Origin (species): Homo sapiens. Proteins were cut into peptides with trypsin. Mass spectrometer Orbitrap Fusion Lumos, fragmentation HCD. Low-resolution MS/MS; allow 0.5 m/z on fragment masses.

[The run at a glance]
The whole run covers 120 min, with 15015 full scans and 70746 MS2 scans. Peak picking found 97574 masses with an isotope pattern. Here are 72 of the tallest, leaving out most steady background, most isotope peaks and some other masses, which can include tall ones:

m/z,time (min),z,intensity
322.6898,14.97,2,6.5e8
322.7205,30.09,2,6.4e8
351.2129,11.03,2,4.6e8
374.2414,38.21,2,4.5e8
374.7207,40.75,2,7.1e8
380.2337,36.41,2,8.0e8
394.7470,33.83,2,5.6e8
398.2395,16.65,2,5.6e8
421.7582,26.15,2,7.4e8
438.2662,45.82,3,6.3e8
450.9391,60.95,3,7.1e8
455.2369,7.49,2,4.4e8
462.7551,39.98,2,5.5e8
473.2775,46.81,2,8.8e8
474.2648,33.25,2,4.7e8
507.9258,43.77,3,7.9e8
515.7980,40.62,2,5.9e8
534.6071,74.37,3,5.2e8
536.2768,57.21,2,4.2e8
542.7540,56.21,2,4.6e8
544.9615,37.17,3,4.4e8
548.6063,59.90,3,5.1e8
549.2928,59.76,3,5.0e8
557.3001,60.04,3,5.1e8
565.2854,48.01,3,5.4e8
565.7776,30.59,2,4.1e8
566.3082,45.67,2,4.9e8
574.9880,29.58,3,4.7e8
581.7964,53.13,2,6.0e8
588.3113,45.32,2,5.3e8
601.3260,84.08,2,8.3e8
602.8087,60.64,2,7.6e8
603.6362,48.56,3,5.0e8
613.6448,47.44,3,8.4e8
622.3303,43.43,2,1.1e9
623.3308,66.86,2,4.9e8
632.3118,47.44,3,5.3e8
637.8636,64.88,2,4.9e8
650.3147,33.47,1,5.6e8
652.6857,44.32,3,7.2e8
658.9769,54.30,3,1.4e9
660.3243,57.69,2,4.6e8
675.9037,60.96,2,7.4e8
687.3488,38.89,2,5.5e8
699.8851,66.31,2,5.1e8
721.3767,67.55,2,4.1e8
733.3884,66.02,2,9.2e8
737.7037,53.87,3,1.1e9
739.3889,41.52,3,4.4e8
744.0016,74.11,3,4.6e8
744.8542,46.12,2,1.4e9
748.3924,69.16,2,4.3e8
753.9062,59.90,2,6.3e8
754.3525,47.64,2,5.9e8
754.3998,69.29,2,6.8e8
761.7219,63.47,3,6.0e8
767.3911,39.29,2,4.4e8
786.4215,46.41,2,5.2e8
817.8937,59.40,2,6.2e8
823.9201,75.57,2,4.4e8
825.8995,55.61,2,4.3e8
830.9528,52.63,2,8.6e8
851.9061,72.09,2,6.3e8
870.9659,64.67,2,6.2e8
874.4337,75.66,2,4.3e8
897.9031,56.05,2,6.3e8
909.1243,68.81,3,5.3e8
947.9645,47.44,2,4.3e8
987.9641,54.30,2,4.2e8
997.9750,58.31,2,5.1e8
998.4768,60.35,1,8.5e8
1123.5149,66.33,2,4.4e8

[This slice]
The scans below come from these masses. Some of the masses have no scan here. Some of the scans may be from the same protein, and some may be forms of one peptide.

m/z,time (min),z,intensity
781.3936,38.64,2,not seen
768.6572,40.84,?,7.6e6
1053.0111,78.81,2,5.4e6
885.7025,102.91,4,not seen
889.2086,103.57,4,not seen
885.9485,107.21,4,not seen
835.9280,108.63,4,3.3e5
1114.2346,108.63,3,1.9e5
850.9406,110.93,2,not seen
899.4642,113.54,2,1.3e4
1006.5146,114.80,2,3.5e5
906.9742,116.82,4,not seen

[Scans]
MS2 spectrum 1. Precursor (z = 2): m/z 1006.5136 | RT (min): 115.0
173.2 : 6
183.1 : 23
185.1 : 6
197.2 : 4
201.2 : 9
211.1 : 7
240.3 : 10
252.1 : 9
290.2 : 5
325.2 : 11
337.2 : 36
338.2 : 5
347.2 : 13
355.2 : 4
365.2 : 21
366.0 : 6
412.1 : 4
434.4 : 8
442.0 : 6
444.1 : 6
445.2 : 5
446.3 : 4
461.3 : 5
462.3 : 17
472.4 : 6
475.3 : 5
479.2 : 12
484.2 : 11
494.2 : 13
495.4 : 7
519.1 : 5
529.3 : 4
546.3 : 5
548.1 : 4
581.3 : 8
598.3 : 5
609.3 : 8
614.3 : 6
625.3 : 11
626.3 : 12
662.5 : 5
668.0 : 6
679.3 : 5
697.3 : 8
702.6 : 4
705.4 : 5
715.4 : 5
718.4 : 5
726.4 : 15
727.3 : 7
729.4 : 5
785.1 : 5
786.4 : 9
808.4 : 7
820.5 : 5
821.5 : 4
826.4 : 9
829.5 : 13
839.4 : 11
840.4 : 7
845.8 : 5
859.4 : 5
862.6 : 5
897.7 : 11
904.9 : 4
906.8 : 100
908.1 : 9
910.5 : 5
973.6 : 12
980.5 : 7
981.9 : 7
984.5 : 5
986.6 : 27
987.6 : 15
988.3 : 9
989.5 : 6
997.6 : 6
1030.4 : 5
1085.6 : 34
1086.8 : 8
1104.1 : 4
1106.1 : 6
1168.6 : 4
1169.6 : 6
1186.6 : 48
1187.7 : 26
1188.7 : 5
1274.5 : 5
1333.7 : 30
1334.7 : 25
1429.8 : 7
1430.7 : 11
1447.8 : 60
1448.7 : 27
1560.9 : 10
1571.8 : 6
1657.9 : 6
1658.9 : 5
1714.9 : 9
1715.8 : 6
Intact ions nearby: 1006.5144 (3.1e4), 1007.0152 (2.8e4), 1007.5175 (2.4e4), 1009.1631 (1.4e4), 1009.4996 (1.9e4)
Best candidate: EAPGPINFTVFLTMFGE[+14.0157]K
Certainty: 80%
Lower-ranked matches: EAPGPINFTVFLTMFGEK[+14.0157] (prob. 10%)
The site of the modification is ambiguous.
From: Myosin regulatory light chain 2, ventricular/cardiac muscle isoform (MYL2, P10916) (or a close relative)
Annotated peaks under the best match: 173.2 a2, 183.1 b2-H2O, 201.2 b2, 290.2 y2, 337.2 b4-H2O, 347.2 y3, 355.2 b4, 434.4 b5-H2O, 494.2 y4, 625.3 y5, 662.5 b7-NH3, 679.3 b7, 726.4 y6, 727.3 y6 13C, 808.4 b8-H2O, 826.4 b8, 829.5 y14(2+), 839.4 y7, 840.4 y7 13C, 897.7 y16-H2O(2+), 906.8 y16(2+), 910.5 b9-NH3, 986.6 y8, 987.6 y8 13C, 997.6 precursor-H2O(2+), 1085.6 y9, 1086.8 y9 13C, 1168.6 y10-H2O, 1169.6 y10-NH3, 1186.6 y10, 1187.7 y10 13C, 1333.7 y11, 1334.7 y11 13C, 1429.8 y12-H2O, 1430.7 y12-NH3, 1447.8 y12, 1448.7 y12 13C, 1560.9 y13, 1657.9 y14, 1658.9 y14 13C, 1714.9 y15, 1715.8 y15 13C

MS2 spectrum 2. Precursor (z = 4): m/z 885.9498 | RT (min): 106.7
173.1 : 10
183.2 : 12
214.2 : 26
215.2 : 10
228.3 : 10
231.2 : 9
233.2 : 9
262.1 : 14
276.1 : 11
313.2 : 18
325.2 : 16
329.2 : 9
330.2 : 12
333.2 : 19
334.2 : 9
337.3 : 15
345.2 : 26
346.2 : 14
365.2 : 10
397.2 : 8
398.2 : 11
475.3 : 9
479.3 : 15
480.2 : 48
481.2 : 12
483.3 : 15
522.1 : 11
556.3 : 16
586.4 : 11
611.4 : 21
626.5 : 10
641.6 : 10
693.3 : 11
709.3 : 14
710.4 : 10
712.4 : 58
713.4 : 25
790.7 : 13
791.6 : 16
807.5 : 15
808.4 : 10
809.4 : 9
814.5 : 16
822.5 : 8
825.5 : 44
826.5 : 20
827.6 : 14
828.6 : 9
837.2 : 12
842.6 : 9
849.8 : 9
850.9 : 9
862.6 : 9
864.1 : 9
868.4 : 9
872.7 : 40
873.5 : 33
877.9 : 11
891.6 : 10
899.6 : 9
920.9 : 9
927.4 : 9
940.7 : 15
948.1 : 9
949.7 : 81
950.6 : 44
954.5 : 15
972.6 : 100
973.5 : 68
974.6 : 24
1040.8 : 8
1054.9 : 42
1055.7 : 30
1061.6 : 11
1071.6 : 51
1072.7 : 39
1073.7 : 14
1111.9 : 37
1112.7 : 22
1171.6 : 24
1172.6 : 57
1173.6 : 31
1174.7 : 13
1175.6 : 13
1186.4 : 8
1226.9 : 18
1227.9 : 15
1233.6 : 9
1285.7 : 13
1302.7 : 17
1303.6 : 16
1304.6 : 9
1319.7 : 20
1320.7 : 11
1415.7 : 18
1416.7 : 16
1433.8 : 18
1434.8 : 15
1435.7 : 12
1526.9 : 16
Best candidate: VNVKN[+0.9840]EEIDEMIKEAPGPINFTVFLTMFGEK
Certainty: 85%
Lower-ranked matches: VN[+0.9840]VKNEEIDEMIKEAPGPINFTVFLTMFGEK (prob. 10%)
The site of the modification is ambiguous.
From: Myosin regulatory light chain 2, ventricular/cardiac muscle isoform (MYL2, P10916)
Annotated peaks under the best match: 214.2 b2, 276.1 y2, 313.2 b3, 333.2 y3, 480.2 y4, 481.2 y4 13C, 556.3 b5, 586.4 b10(2+), 611.4 y5, 712.4 y6, 713.4 y6 13C, 807.5 y7-H2O, 814.5 b7, 822.5 y14(2+), 825.5 y7, 826.5 y7 13C, 837.2 b14(2+), 872.7 b15(2+), 899.6 y16(2+), 920.9 b16(2+), 940.7 b17-H2O(2+), 949.7 b17(2+), 954.5 y8-H2O, 972.6 y8, 973.5 y8 13C, 1054.9 b19(2+), 1071.6 y9, 1072.7 y9 13C, 1111.9 b20(2+), 1171.6 b10, 1172.6 y10, 1173.6 y10 13C, 1302.7 b11 or y11-NH3, 1319.7 y11, 1320.7 y11 13C, 1415.7 b12 or y12-H2O, 1433.8 y12, 1434.8 y12 13C

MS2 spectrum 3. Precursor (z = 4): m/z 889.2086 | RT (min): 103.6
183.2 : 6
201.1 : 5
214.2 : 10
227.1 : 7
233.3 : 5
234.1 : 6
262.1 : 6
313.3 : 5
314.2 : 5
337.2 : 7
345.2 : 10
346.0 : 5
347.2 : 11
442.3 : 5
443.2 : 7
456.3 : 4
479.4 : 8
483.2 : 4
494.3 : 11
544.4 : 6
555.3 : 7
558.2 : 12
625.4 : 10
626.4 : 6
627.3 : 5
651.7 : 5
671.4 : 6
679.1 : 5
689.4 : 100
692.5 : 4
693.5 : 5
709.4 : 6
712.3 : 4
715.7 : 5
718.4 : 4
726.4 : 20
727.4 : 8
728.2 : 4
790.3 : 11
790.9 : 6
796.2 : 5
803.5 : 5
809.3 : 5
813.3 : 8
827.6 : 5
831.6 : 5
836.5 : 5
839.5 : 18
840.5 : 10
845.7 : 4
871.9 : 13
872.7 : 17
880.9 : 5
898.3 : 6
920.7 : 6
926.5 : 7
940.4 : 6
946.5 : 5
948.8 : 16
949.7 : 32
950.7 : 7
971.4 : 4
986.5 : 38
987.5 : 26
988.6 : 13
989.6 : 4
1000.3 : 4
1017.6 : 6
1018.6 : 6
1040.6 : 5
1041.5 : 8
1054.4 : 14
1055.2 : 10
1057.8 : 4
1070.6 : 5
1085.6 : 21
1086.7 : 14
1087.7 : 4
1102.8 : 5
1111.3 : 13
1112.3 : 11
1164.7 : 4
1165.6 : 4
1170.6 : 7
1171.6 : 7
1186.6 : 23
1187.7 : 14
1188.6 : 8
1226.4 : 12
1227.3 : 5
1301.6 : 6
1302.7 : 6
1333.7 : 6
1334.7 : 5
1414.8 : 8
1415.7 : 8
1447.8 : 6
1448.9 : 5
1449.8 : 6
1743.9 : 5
Best candidate: VNVKNEEIDEMIKEAPGPINFTVFLTMFGE[+14.0157]K
Certainty: 80%
Lower-ranked matches: VNVKNEEIDEMIKEAPGPINFTVFLTMFGEK[+14.0157] (prob. 10%)
The site of the modification is ambiguous.
From: Myosin regulatory light chain 2, ventricular/cardiac muscle isoform (MYL2, P10916)
Annotated peaks under the best match: 214.2 b2, 347.2 y3, 494.3 y4, 555.3 b5, 625.4 y5, 709.4 y6-NH3, 726.4 y6, 727.4 y6 13C, 790.3 b21(3+), 813.3 b7, 836.5 b14(2+), 839.5 y7, 840.5 y7 13C, 871.9 b15(2+), 920.7 b16(2+), 926.5 b8, 948.8 b17(2+), 986.5 y8, 987.5 y8 13C, 1041.5 b9, 1054.4 b19(2+), 1070.6 y19(2+), 1085.6 y9, 1086.7 y9 13C, 1111.3 b20(2+), 1170.6 b10, 1186.6 y10, 1187.7 y10 13C, 1226.4 b22-H2O(2+), 1301.6 b11, 1302.7 b11 13C, 1333.7 y11, 1334.7 y11 13C, 1447.8 y12, 1448.9 y12 13C

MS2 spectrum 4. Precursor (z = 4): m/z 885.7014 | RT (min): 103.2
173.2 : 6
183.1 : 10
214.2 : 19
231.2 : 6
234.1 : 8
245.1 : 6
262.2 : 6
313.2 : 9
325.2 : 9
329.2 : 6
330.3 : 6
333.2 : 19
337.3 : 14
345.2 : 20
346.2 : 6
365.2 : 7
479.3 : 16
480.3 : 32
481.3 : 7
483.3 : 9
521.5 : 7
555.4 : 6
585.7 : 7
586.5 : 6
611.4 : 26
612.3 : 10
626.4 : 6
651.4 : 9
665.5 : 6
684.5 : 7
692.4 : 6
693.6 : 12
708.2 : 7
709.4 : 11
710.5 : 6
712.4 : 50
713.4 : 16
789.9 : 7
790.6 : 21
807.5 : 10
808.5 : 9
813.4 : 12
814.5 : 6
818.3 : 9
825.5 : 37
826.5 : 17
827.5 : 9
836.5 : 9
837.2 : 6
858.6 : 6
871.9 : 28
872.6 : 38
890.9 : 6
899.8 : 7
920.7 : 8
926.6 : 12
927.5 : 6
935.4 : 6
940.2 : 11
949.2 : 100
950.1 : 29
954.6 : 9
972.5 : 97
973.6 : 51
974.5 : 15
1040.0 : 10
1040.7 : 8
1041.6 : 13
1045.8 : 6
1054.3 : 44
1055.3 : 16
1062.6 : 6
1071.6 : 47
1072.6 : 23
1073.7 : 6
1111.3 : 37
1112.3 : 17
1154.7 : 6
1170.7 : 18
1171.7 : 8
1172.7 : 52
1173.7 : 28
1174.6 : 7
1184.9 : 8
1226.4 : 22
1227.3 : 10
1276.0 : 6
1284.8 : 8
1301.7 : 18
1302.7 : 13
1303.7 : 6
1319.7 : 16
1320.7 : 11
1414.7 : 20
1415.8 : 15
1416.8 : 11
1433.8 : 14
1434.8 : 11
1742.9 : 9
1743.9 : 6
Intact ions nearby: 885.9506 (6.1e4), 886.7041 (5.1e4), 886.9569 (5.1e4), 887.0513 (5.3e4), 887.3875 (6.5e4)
Compared with scan 2, the neutral mass is about 0.99 Da lighter. The peaks in common include that scan's y5, y6, y7, y8, y9, y10, y11 and y12.
Best candidate: VNVKNEEIDEMIKEAPGPINFTVFLTMFGEK
Certainty: 99%
From: Myosin regulatory light chain 2, ventricular/cardiac muscle isoform (MYL2, P10916)
Annotated peaks: 214.2 b2, 313.2 b3, 333.2 y3, 480.3 y4, 481.3 y4 13C, 521.5 b9(2+), 555.4 b5, 611.4 y5, 612.3 y5 13C, 651.4 b11(2+), 684.5 b6, 712.4 y6, 713.4 y6 13C, 807.5 y7-H2O, 813.4 b7, 814.5 b7 13C, 825.5 y7, 826.5 y7 13C, 836.5 b14(2+), 871.9 b15(2+), 920.7 b16(2+), 926.6 b8, 927.5 b8 13C, 940.2 b17-H2O(2+), 949.2 b17(2+), 954.6 y8-H2O, 972.5 y8, 973.6 y8 13C, 1041.6 b9, 1054.3 b19(2+), 1071.6 y9, 1072.6 y9 13C, 1111.3 b20(2+), 1154.7 y10-H2O, 1170.7 b10, 1171.7 b10 13C, 1172.7 y10, 1173.7 y10 13C, 1184.9 b21(2+), 1226.4 b22-H2O(2+), 1284.8 b23(2+), 1301.7 b11 or y11-H2O, 1319.7 y11, 1320.7 y11 13C, 1414.7 b12, 1433.8 y12, 1434.8 y12 13C, 1742.9 b15, 1743.9 b15 13C

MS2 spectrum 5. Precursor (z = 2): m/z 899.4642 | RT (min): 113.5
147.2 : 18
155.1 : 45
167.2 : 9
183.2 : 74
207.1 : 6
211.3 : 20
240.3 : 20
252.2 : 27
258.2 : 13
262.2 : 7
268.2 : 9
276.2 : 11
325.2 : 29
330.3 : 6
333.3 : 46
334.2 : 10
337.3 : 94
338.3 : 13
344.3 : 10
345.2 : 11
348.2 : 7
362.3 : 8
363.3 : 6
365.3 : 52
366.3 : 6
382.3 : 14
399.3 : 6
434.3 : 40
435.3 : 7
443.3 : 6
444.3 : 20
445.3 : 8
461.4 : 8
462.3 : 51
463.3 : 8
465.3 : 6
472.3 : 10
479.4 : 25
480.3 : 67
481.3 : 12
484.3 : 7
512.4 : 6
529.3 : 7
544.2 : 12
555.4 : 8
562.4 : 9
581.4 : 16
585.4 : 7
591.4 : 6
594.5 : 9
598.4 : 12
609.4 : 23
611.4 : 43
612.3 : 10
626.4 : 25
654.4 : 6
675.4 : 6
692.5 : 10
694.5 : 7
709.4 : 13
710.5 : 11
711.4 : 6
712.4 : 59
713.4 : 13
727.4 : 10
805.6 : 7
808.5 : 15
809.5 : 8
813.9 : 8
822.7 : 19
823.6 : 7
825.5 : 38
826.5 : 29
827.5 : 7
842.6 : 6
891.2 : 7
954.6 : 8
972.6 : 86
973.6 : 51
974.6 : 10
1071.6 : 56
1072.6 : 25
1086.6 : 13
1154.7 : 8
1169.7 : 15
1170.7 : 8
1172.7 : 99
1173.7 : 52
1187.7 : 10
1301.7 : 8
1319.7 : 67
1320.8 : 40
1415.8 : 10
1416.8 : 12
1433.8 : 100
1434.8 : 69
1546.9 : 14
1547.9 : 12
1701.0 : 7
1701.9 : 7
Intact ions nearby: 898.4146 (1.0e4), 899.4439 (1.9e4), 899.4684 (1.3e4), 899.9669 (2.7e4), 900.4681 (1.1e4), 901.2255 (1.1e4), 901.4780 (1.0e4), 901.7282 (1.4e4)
Compared with scan 4, the neutral mass is about 1741.86 Da lighter. Shared peaks include that scan's y5, y6, y7, y8, y9, y10, y11 and y12.
Best candidate: PGPINFTVFLTMFGEK
Certainty: 99%
From: Myosin regulatory light chain 2, ventricular/cardiac muscle isoform (MYL2, P10916) (or a close relative)
Annotated peaks: 147.2 y1, 155.1 b2, 252.2 b3, 258.2 y2-H2O, 276.2 y2, 333.3 y3, 337.3 a4, 348.2 b4-NH3, 365.3 b4, 366.3 b4 13C, 461.4 b5-H2O, 462.3 b5-NH3 or y4-H2O, 479.4 b5, 480.3 y4, 481.3 y4 13C, 598.4 a6, 609.4 b6-NH3, 611.4 y5, 612.3 y5 13C, 626.4 b6, 694.5 y6-H2O, 709.4 b7-H2O, 712.4 y6, 713.4 y6 13C, 727.4 b7, 808.5 b8-H2O or y7-NH3, 822.7 y14(2+), 825.5 y7, 954.6 y8-H2O, 972.6 y8, 1071.6 y9, 1072.6 y9 13C, 1086.6 b10, 1154.7 y10-H2O, 1169.7 b11-H2O, 1172.7 y10, 1173.7 y10 13C, 1187.7 b11, 1301.7 b12-NH3 or y11-H2O, 1319.7 y11, 1320.8 y11 13C, 1415.8 y12-H2O, 1416.8 y12-NH3, 1433.8 y12, 1434.8 y12 13C, 1546.9 y13, 1547.9 y13 13C, 1701.0 y15, 1701.9 y15 13C

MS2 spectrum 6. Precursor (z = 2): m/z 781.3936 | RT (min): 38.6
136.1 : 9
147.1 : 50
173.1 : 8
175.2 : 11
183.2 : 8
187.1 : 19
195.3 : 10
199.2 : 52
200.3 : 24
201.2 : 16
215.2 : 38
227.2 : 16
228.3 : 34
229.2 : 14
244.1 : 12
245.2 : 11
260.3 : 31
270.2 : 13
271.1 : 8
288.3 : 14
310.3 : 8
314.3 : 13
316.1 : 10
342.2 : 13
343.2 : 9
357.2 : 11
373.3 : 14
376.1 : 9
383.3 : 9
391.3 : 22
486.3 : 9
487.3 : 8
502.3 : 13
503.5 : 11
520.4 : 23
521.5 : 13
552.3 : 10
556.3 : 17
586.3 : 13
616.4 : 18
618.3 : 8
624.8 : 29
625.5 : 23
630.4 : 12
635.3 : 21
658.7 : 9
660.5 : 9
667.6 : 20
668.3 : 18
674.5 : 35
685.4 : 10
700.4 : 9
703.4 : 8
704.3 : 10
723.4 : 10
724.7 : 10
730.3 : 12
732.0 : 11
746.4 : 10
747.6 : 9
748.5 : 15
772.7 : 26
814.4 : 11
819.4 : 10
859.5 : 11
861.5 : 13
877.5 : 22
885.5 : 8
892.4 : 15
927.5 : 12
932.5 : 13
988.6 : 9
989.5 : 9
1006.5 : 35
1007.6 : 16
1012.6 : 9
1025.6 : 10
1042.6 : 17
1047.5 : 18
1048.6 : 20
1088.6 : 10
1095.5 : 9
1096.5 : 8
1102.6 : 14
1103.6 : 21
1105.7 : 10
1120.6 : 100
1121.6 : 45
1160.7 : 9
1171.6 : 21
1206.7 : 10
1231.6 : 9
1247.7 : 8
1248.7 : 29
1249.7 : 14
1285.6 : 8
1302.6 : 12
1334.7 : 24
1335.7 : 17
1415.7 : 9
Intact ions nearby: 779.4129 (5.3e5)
Against scan 2, this peptide measures about 1979.00 Da lighter. The peaks in common include that scan's b5, b7 and b10.
Best candidate: VN[+0.9840]VKNEEIDEMIK
Certainty: 99%
From: Myosin regulatory light chain 2, ventricular/cardiac muscle isoform (MYL2, P10916)
Annotated peaks: 147.1 y1, 187.1 a2, 215.2 b2, 260.3 y2, 314.3 b3, 373.3 y3-H2O, 391.3 y3, 502.3 y4-H2O, 520.4 y4, 556.3 b5, 618.3 y5-NH3, 635.3 y5, 668.3 b6-NH3, 674.5 y11(2+), 685.4 b6, 732.0 y12(2+), 748.5 y6, 772.7 precursor-H2O(2+), 814.4 b7, 859.5 y7-H2O, 877.5 y7, 927.5 b8, 988.6 y8-H2O, 1006.5 y8, 1007.6 y8 13C, 1025.6 b9-NH3, 1042.6 b9, 1120.6 y9, 1121.6 y9 13C, 1171.6 b10, 1248.7 y10, 1249.7 y10 13C, 1285.6 b11-NH3, 1302.6 b11, 1415.7 b12

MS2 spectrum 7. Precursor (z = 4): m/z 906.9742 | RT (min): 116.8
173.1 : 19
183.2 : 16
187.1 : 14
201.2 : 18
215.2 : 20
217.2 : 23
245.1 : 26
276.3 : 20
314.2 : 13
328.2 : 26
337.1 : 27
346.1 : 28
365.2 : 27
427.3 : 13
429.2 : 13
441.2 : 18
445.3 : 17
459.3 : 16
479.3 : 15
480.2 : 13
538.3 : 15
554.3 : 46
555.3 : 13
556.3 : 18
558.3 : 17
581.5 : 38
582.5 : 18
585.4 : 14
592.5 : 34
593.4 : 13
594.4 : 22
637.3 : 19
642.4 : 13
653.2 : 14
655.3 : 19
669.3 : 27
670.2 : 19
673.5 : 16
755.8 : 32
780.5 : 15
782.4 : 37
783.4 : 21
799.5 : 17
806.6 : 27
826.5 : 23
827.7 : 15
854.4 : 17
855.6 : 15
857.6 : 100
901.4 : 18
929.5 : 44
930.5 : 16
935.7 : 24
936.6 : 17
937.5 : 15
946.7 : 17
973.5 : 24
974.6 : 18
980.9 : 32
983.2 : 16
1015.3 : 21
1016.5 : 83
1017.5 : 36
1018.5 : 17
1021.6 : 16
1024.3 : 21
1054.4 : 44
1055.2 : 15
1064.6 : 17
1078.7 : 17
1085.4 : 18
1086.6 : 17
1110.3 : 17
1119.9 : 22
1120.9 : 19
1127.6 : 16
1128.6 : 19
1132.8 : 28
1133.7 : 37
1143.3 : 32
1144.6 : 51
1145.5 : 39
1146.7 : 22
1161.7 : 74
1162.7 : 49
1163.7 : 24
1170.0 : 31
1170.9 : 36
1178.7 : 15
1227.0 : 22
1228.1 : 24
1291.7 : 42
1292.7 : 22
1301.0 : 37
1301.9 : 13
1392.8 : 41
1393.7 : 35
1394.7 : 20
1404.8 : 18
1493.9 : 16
Best candidate: EAPGPINFTVFLTMFGEKLKGADPEETILNAFK
Certainty: 99%
From: Myosin regulatory light chain 2, ventricular/cardiac muscle isoform (MYL2, P10916)
Annotated peaks: 173.1 a2, 183.2 b2-H2O or y3(2+), 201.2 b2, 276.3 y2-H2O, 337.1 b4-H2O, 365.2 y3, 479.3 y4, 581.5 y10(2+), 592.5 y5, 593.4 y5 13C, 806.6 y7, 826.5 b8, 827.7 b8 13C, 935.7 y8, 936.6 y8 13C, 980.9 y18(2+), 1054.4 y19(2+), 1064.6 y9, 1119.9 y20(2+), 1161.7 y10, 1162.7 y10 13C, 1170.0 y21(2+), 1227.0 y22(2+), 1404.8 y13

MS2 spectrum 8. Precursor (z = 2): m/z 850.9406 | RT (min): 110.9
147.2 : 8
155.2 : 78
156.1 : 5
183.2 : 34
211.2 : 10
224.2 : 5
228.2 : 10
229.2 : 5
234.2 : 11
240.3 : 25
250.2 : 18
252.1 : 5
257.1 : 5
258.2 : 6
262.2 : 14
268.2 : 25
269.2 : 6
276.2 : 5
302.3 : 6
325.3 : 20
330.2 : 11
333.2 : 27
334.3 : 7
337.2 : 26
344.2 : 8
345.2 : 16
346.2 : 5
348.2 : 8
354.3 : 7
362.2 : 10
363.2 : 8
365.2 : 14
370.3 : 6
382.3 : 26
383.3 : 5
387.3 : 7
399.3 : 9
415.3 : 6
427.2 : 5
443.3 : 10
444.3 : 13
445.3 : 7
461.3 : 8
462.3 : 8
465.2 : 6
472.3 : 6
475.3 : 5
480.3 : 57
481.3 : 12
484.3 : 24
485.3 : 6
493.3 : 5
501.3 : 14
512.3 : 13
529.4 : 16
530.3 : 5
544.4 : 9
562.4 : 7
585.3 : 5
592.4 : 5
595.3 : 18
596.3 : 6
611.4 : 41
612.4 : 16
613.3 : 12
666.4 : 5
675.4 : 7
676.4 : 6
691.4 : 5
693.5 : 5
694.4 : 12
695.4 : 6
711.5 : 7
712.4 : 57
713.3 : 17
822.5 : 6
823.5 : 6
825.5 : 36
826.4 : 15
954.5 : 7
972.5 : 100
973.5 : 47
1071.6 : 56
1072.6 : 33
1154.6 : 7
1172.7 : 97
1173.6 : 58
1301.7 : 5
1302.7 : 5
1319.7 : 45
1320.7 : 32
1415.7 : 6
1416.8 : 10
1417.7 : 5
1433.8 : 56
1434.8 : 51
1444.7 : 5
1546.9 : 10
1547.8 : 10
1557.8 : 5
Relative to scan 5, the neutral mass is about 97.05 Da lighter. Recurring here: scan 5's y7, y8, y9, y10, y11, y12, y13 and y14(2+). Shifted by that mass: that scan's b3 to 155.2 (b2 here), b4 to 268.2 (b3 here), b5 to 382.3 (b4 here), b6 to 529.4 (b5 here).
Best candidate: GPINFTVFLTMFGEK
Certainty: 99%
From: Myosin regulatory light chain 2, ventricular/cardiac muscle isoform (MYL2, P10916) (or a close relative)
Annotated peaks: 147.2 y1, 155.2 b2, 240.3 a3, 250.2 b3-H2O, 258.2 y2-H2O, 268.2 b3, 276.2 y2, 333.2 y3, 354.3 a4, 365.2 b4-NH3, 382.3 b4, 383.3 b4 13C, 462.3 y4-H2O, 480.3 y4, 481.3 y4 13C, 501.3 a5, 512.3 b5-NH3, 529.4 b5, 530.3 b5 13C, 611.4 y5, 694.4 y6-H2O, 711.5 b7-H2O, 712.4 y6, 713.3 y6 13C, 822.5 y14(2+), 825.5 y7, 826.4 y7 13C, 954.5 y8-H2O, 972.5 y8, 973.5 y8 13C, 1071.6 y9, 1072.6 y9 13C, 1154.6 y10-H2O, 1172.7 y10, 1173.6 y10 13C, 1301.7 y11-H2O, 1319.7 y11, 1320.7 y11 13C, 1415.7 y12-H2O, 1416.8 y12-NH3, 1417.7 y12-NH3 13C, 1433.8 y12, 1434.8 y12 13C, 1546.9 y13, 1547.8 y13 13C

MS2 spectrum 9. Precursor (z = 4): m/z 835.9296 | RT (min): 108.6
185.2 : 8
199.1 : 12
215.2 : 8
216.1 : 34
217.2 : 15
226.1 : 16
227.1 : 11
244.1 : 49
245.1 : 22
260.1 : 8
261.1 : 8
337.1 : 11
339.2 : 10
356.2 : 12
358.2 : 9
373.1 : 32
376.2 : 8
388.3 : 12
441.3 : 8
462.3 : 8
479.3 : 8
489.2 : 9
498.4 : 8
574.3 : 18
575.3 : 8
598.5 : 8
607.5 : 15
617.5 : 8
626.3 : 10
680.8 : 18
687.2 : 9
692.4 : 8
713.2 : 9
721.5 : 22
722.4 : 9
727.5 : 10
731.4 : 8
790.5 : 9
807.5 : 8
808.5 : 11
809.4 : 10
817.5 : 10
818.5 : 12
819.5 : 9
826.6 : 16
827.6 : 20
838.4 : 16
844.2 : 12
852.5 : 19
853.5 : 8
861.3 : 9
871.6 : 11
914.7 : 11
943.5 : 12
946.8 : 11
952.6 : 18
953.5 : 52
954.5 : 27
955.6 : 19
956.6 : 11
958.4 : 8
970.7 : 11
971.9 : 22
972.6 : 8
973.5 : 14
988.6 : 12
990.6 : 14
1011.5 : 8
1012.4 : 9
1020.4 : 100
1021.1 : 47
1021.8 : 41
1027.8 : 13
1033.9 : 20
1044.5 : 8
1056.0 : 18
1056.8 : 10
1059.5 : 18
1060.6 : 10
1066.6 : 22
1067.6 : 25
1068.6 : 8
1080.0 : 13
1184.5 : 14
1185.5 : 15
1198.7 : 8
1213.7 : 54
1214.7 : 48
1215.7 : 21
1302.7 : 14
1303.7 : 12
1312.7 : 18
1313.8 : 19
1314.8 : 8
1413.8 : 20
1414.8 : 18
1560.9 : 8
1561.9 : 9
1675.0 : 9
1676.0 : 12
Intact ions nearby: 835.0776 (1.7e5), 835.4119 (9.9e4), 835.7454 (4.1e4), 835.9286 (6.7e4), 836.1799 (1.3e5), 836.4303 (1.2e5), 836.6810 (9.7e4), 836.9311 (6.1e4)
Best candidate: NEEIDEMIKEAPGPINFTVFLTMFGEKLK
Certainty: 99%
From: Myosin regulatory light chain 2, ventricular/cardiac muscle isoform (MYL2, P10916)
Annotated peaks: 216.1 a2, 226.1 b2-H2O, 244.1 b2, 260.1 y2, 356.2 b3-NH3, 373.1 b3, 388.3 y3, 574.3 y5, 575.3 y5 13C, 607.5 y10(2+) or b10-H2O(2+), 721.5 y6, 722.4 y6 13C, 852.5 y7, 853.5 y7 13C, 861.3 b7, 943.5 y16(2+), 953.5 y8, 954.5 y8 13C, 971.9 y17(2+), 1020.4 y18(2+), 1066.6 y9, 1213.7 y10, 1214.7 y10 13C, 1302.7 b11, 1303.7 b11 13C, 1312.7 y11, 1313.8 y11 13C, 1413.8 y12, 1414.8 y12 13C, 1560.9 y13, 1561.9 y13 13C, 1675.0 y14

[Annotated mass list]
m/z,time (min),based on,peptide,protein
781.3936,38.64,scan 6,VN[+0.9840]VKNEEIDEMIK,MYL2
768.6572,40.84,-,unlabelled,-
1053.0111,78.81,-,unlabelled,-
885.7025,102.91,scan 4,VNVKNEEIDEMIKEAPGPINFTVFLTMFGEK,MYL2
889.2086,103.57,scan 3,VNVKNEEIDEMIKEAPGPINFTVFLTMFGE[+14.0157]K (site uncertain),MYL2
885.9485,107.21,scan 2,VNVKN[+0.9840]EEIDEMIKEAPGPINFTVFLTMFGEK (site uncertain),MYL2
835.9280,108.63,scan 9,NEEIDEMIKEAPGPINFTVFLTMFGEKLK,MYL2
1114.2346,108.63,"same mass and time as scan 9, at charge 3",NEEIDEMIKEAPGPINFTVFLTMFGEKLK,MYL2
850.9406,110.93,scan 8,GPINFTVFLTMFGEK,MYL2 (or a close relative)
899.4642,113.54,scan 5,PGPINFTVFLTMFGEK,MYL2 (or a close relative)
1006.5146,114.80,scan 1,EAPGPINFTVFLTMFGE[+14.0157]K (site uncertain),MYL2 (or a close relative)
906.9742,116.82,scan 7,EAPGPINFTVFLTMFGEKLKGADPEETILNAFK,MYL2

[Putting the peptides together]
- Scans 1, 2, 3, 4, 5, 6, 7, 8 and 9: 7 peptides of Myosin regulatory light chain 2, ventricular/cardiac muscle isoform (MYL2, P10916). These scans cover residues 59-104 of its 166 residues. 3 of the peptides could also come from a close relative.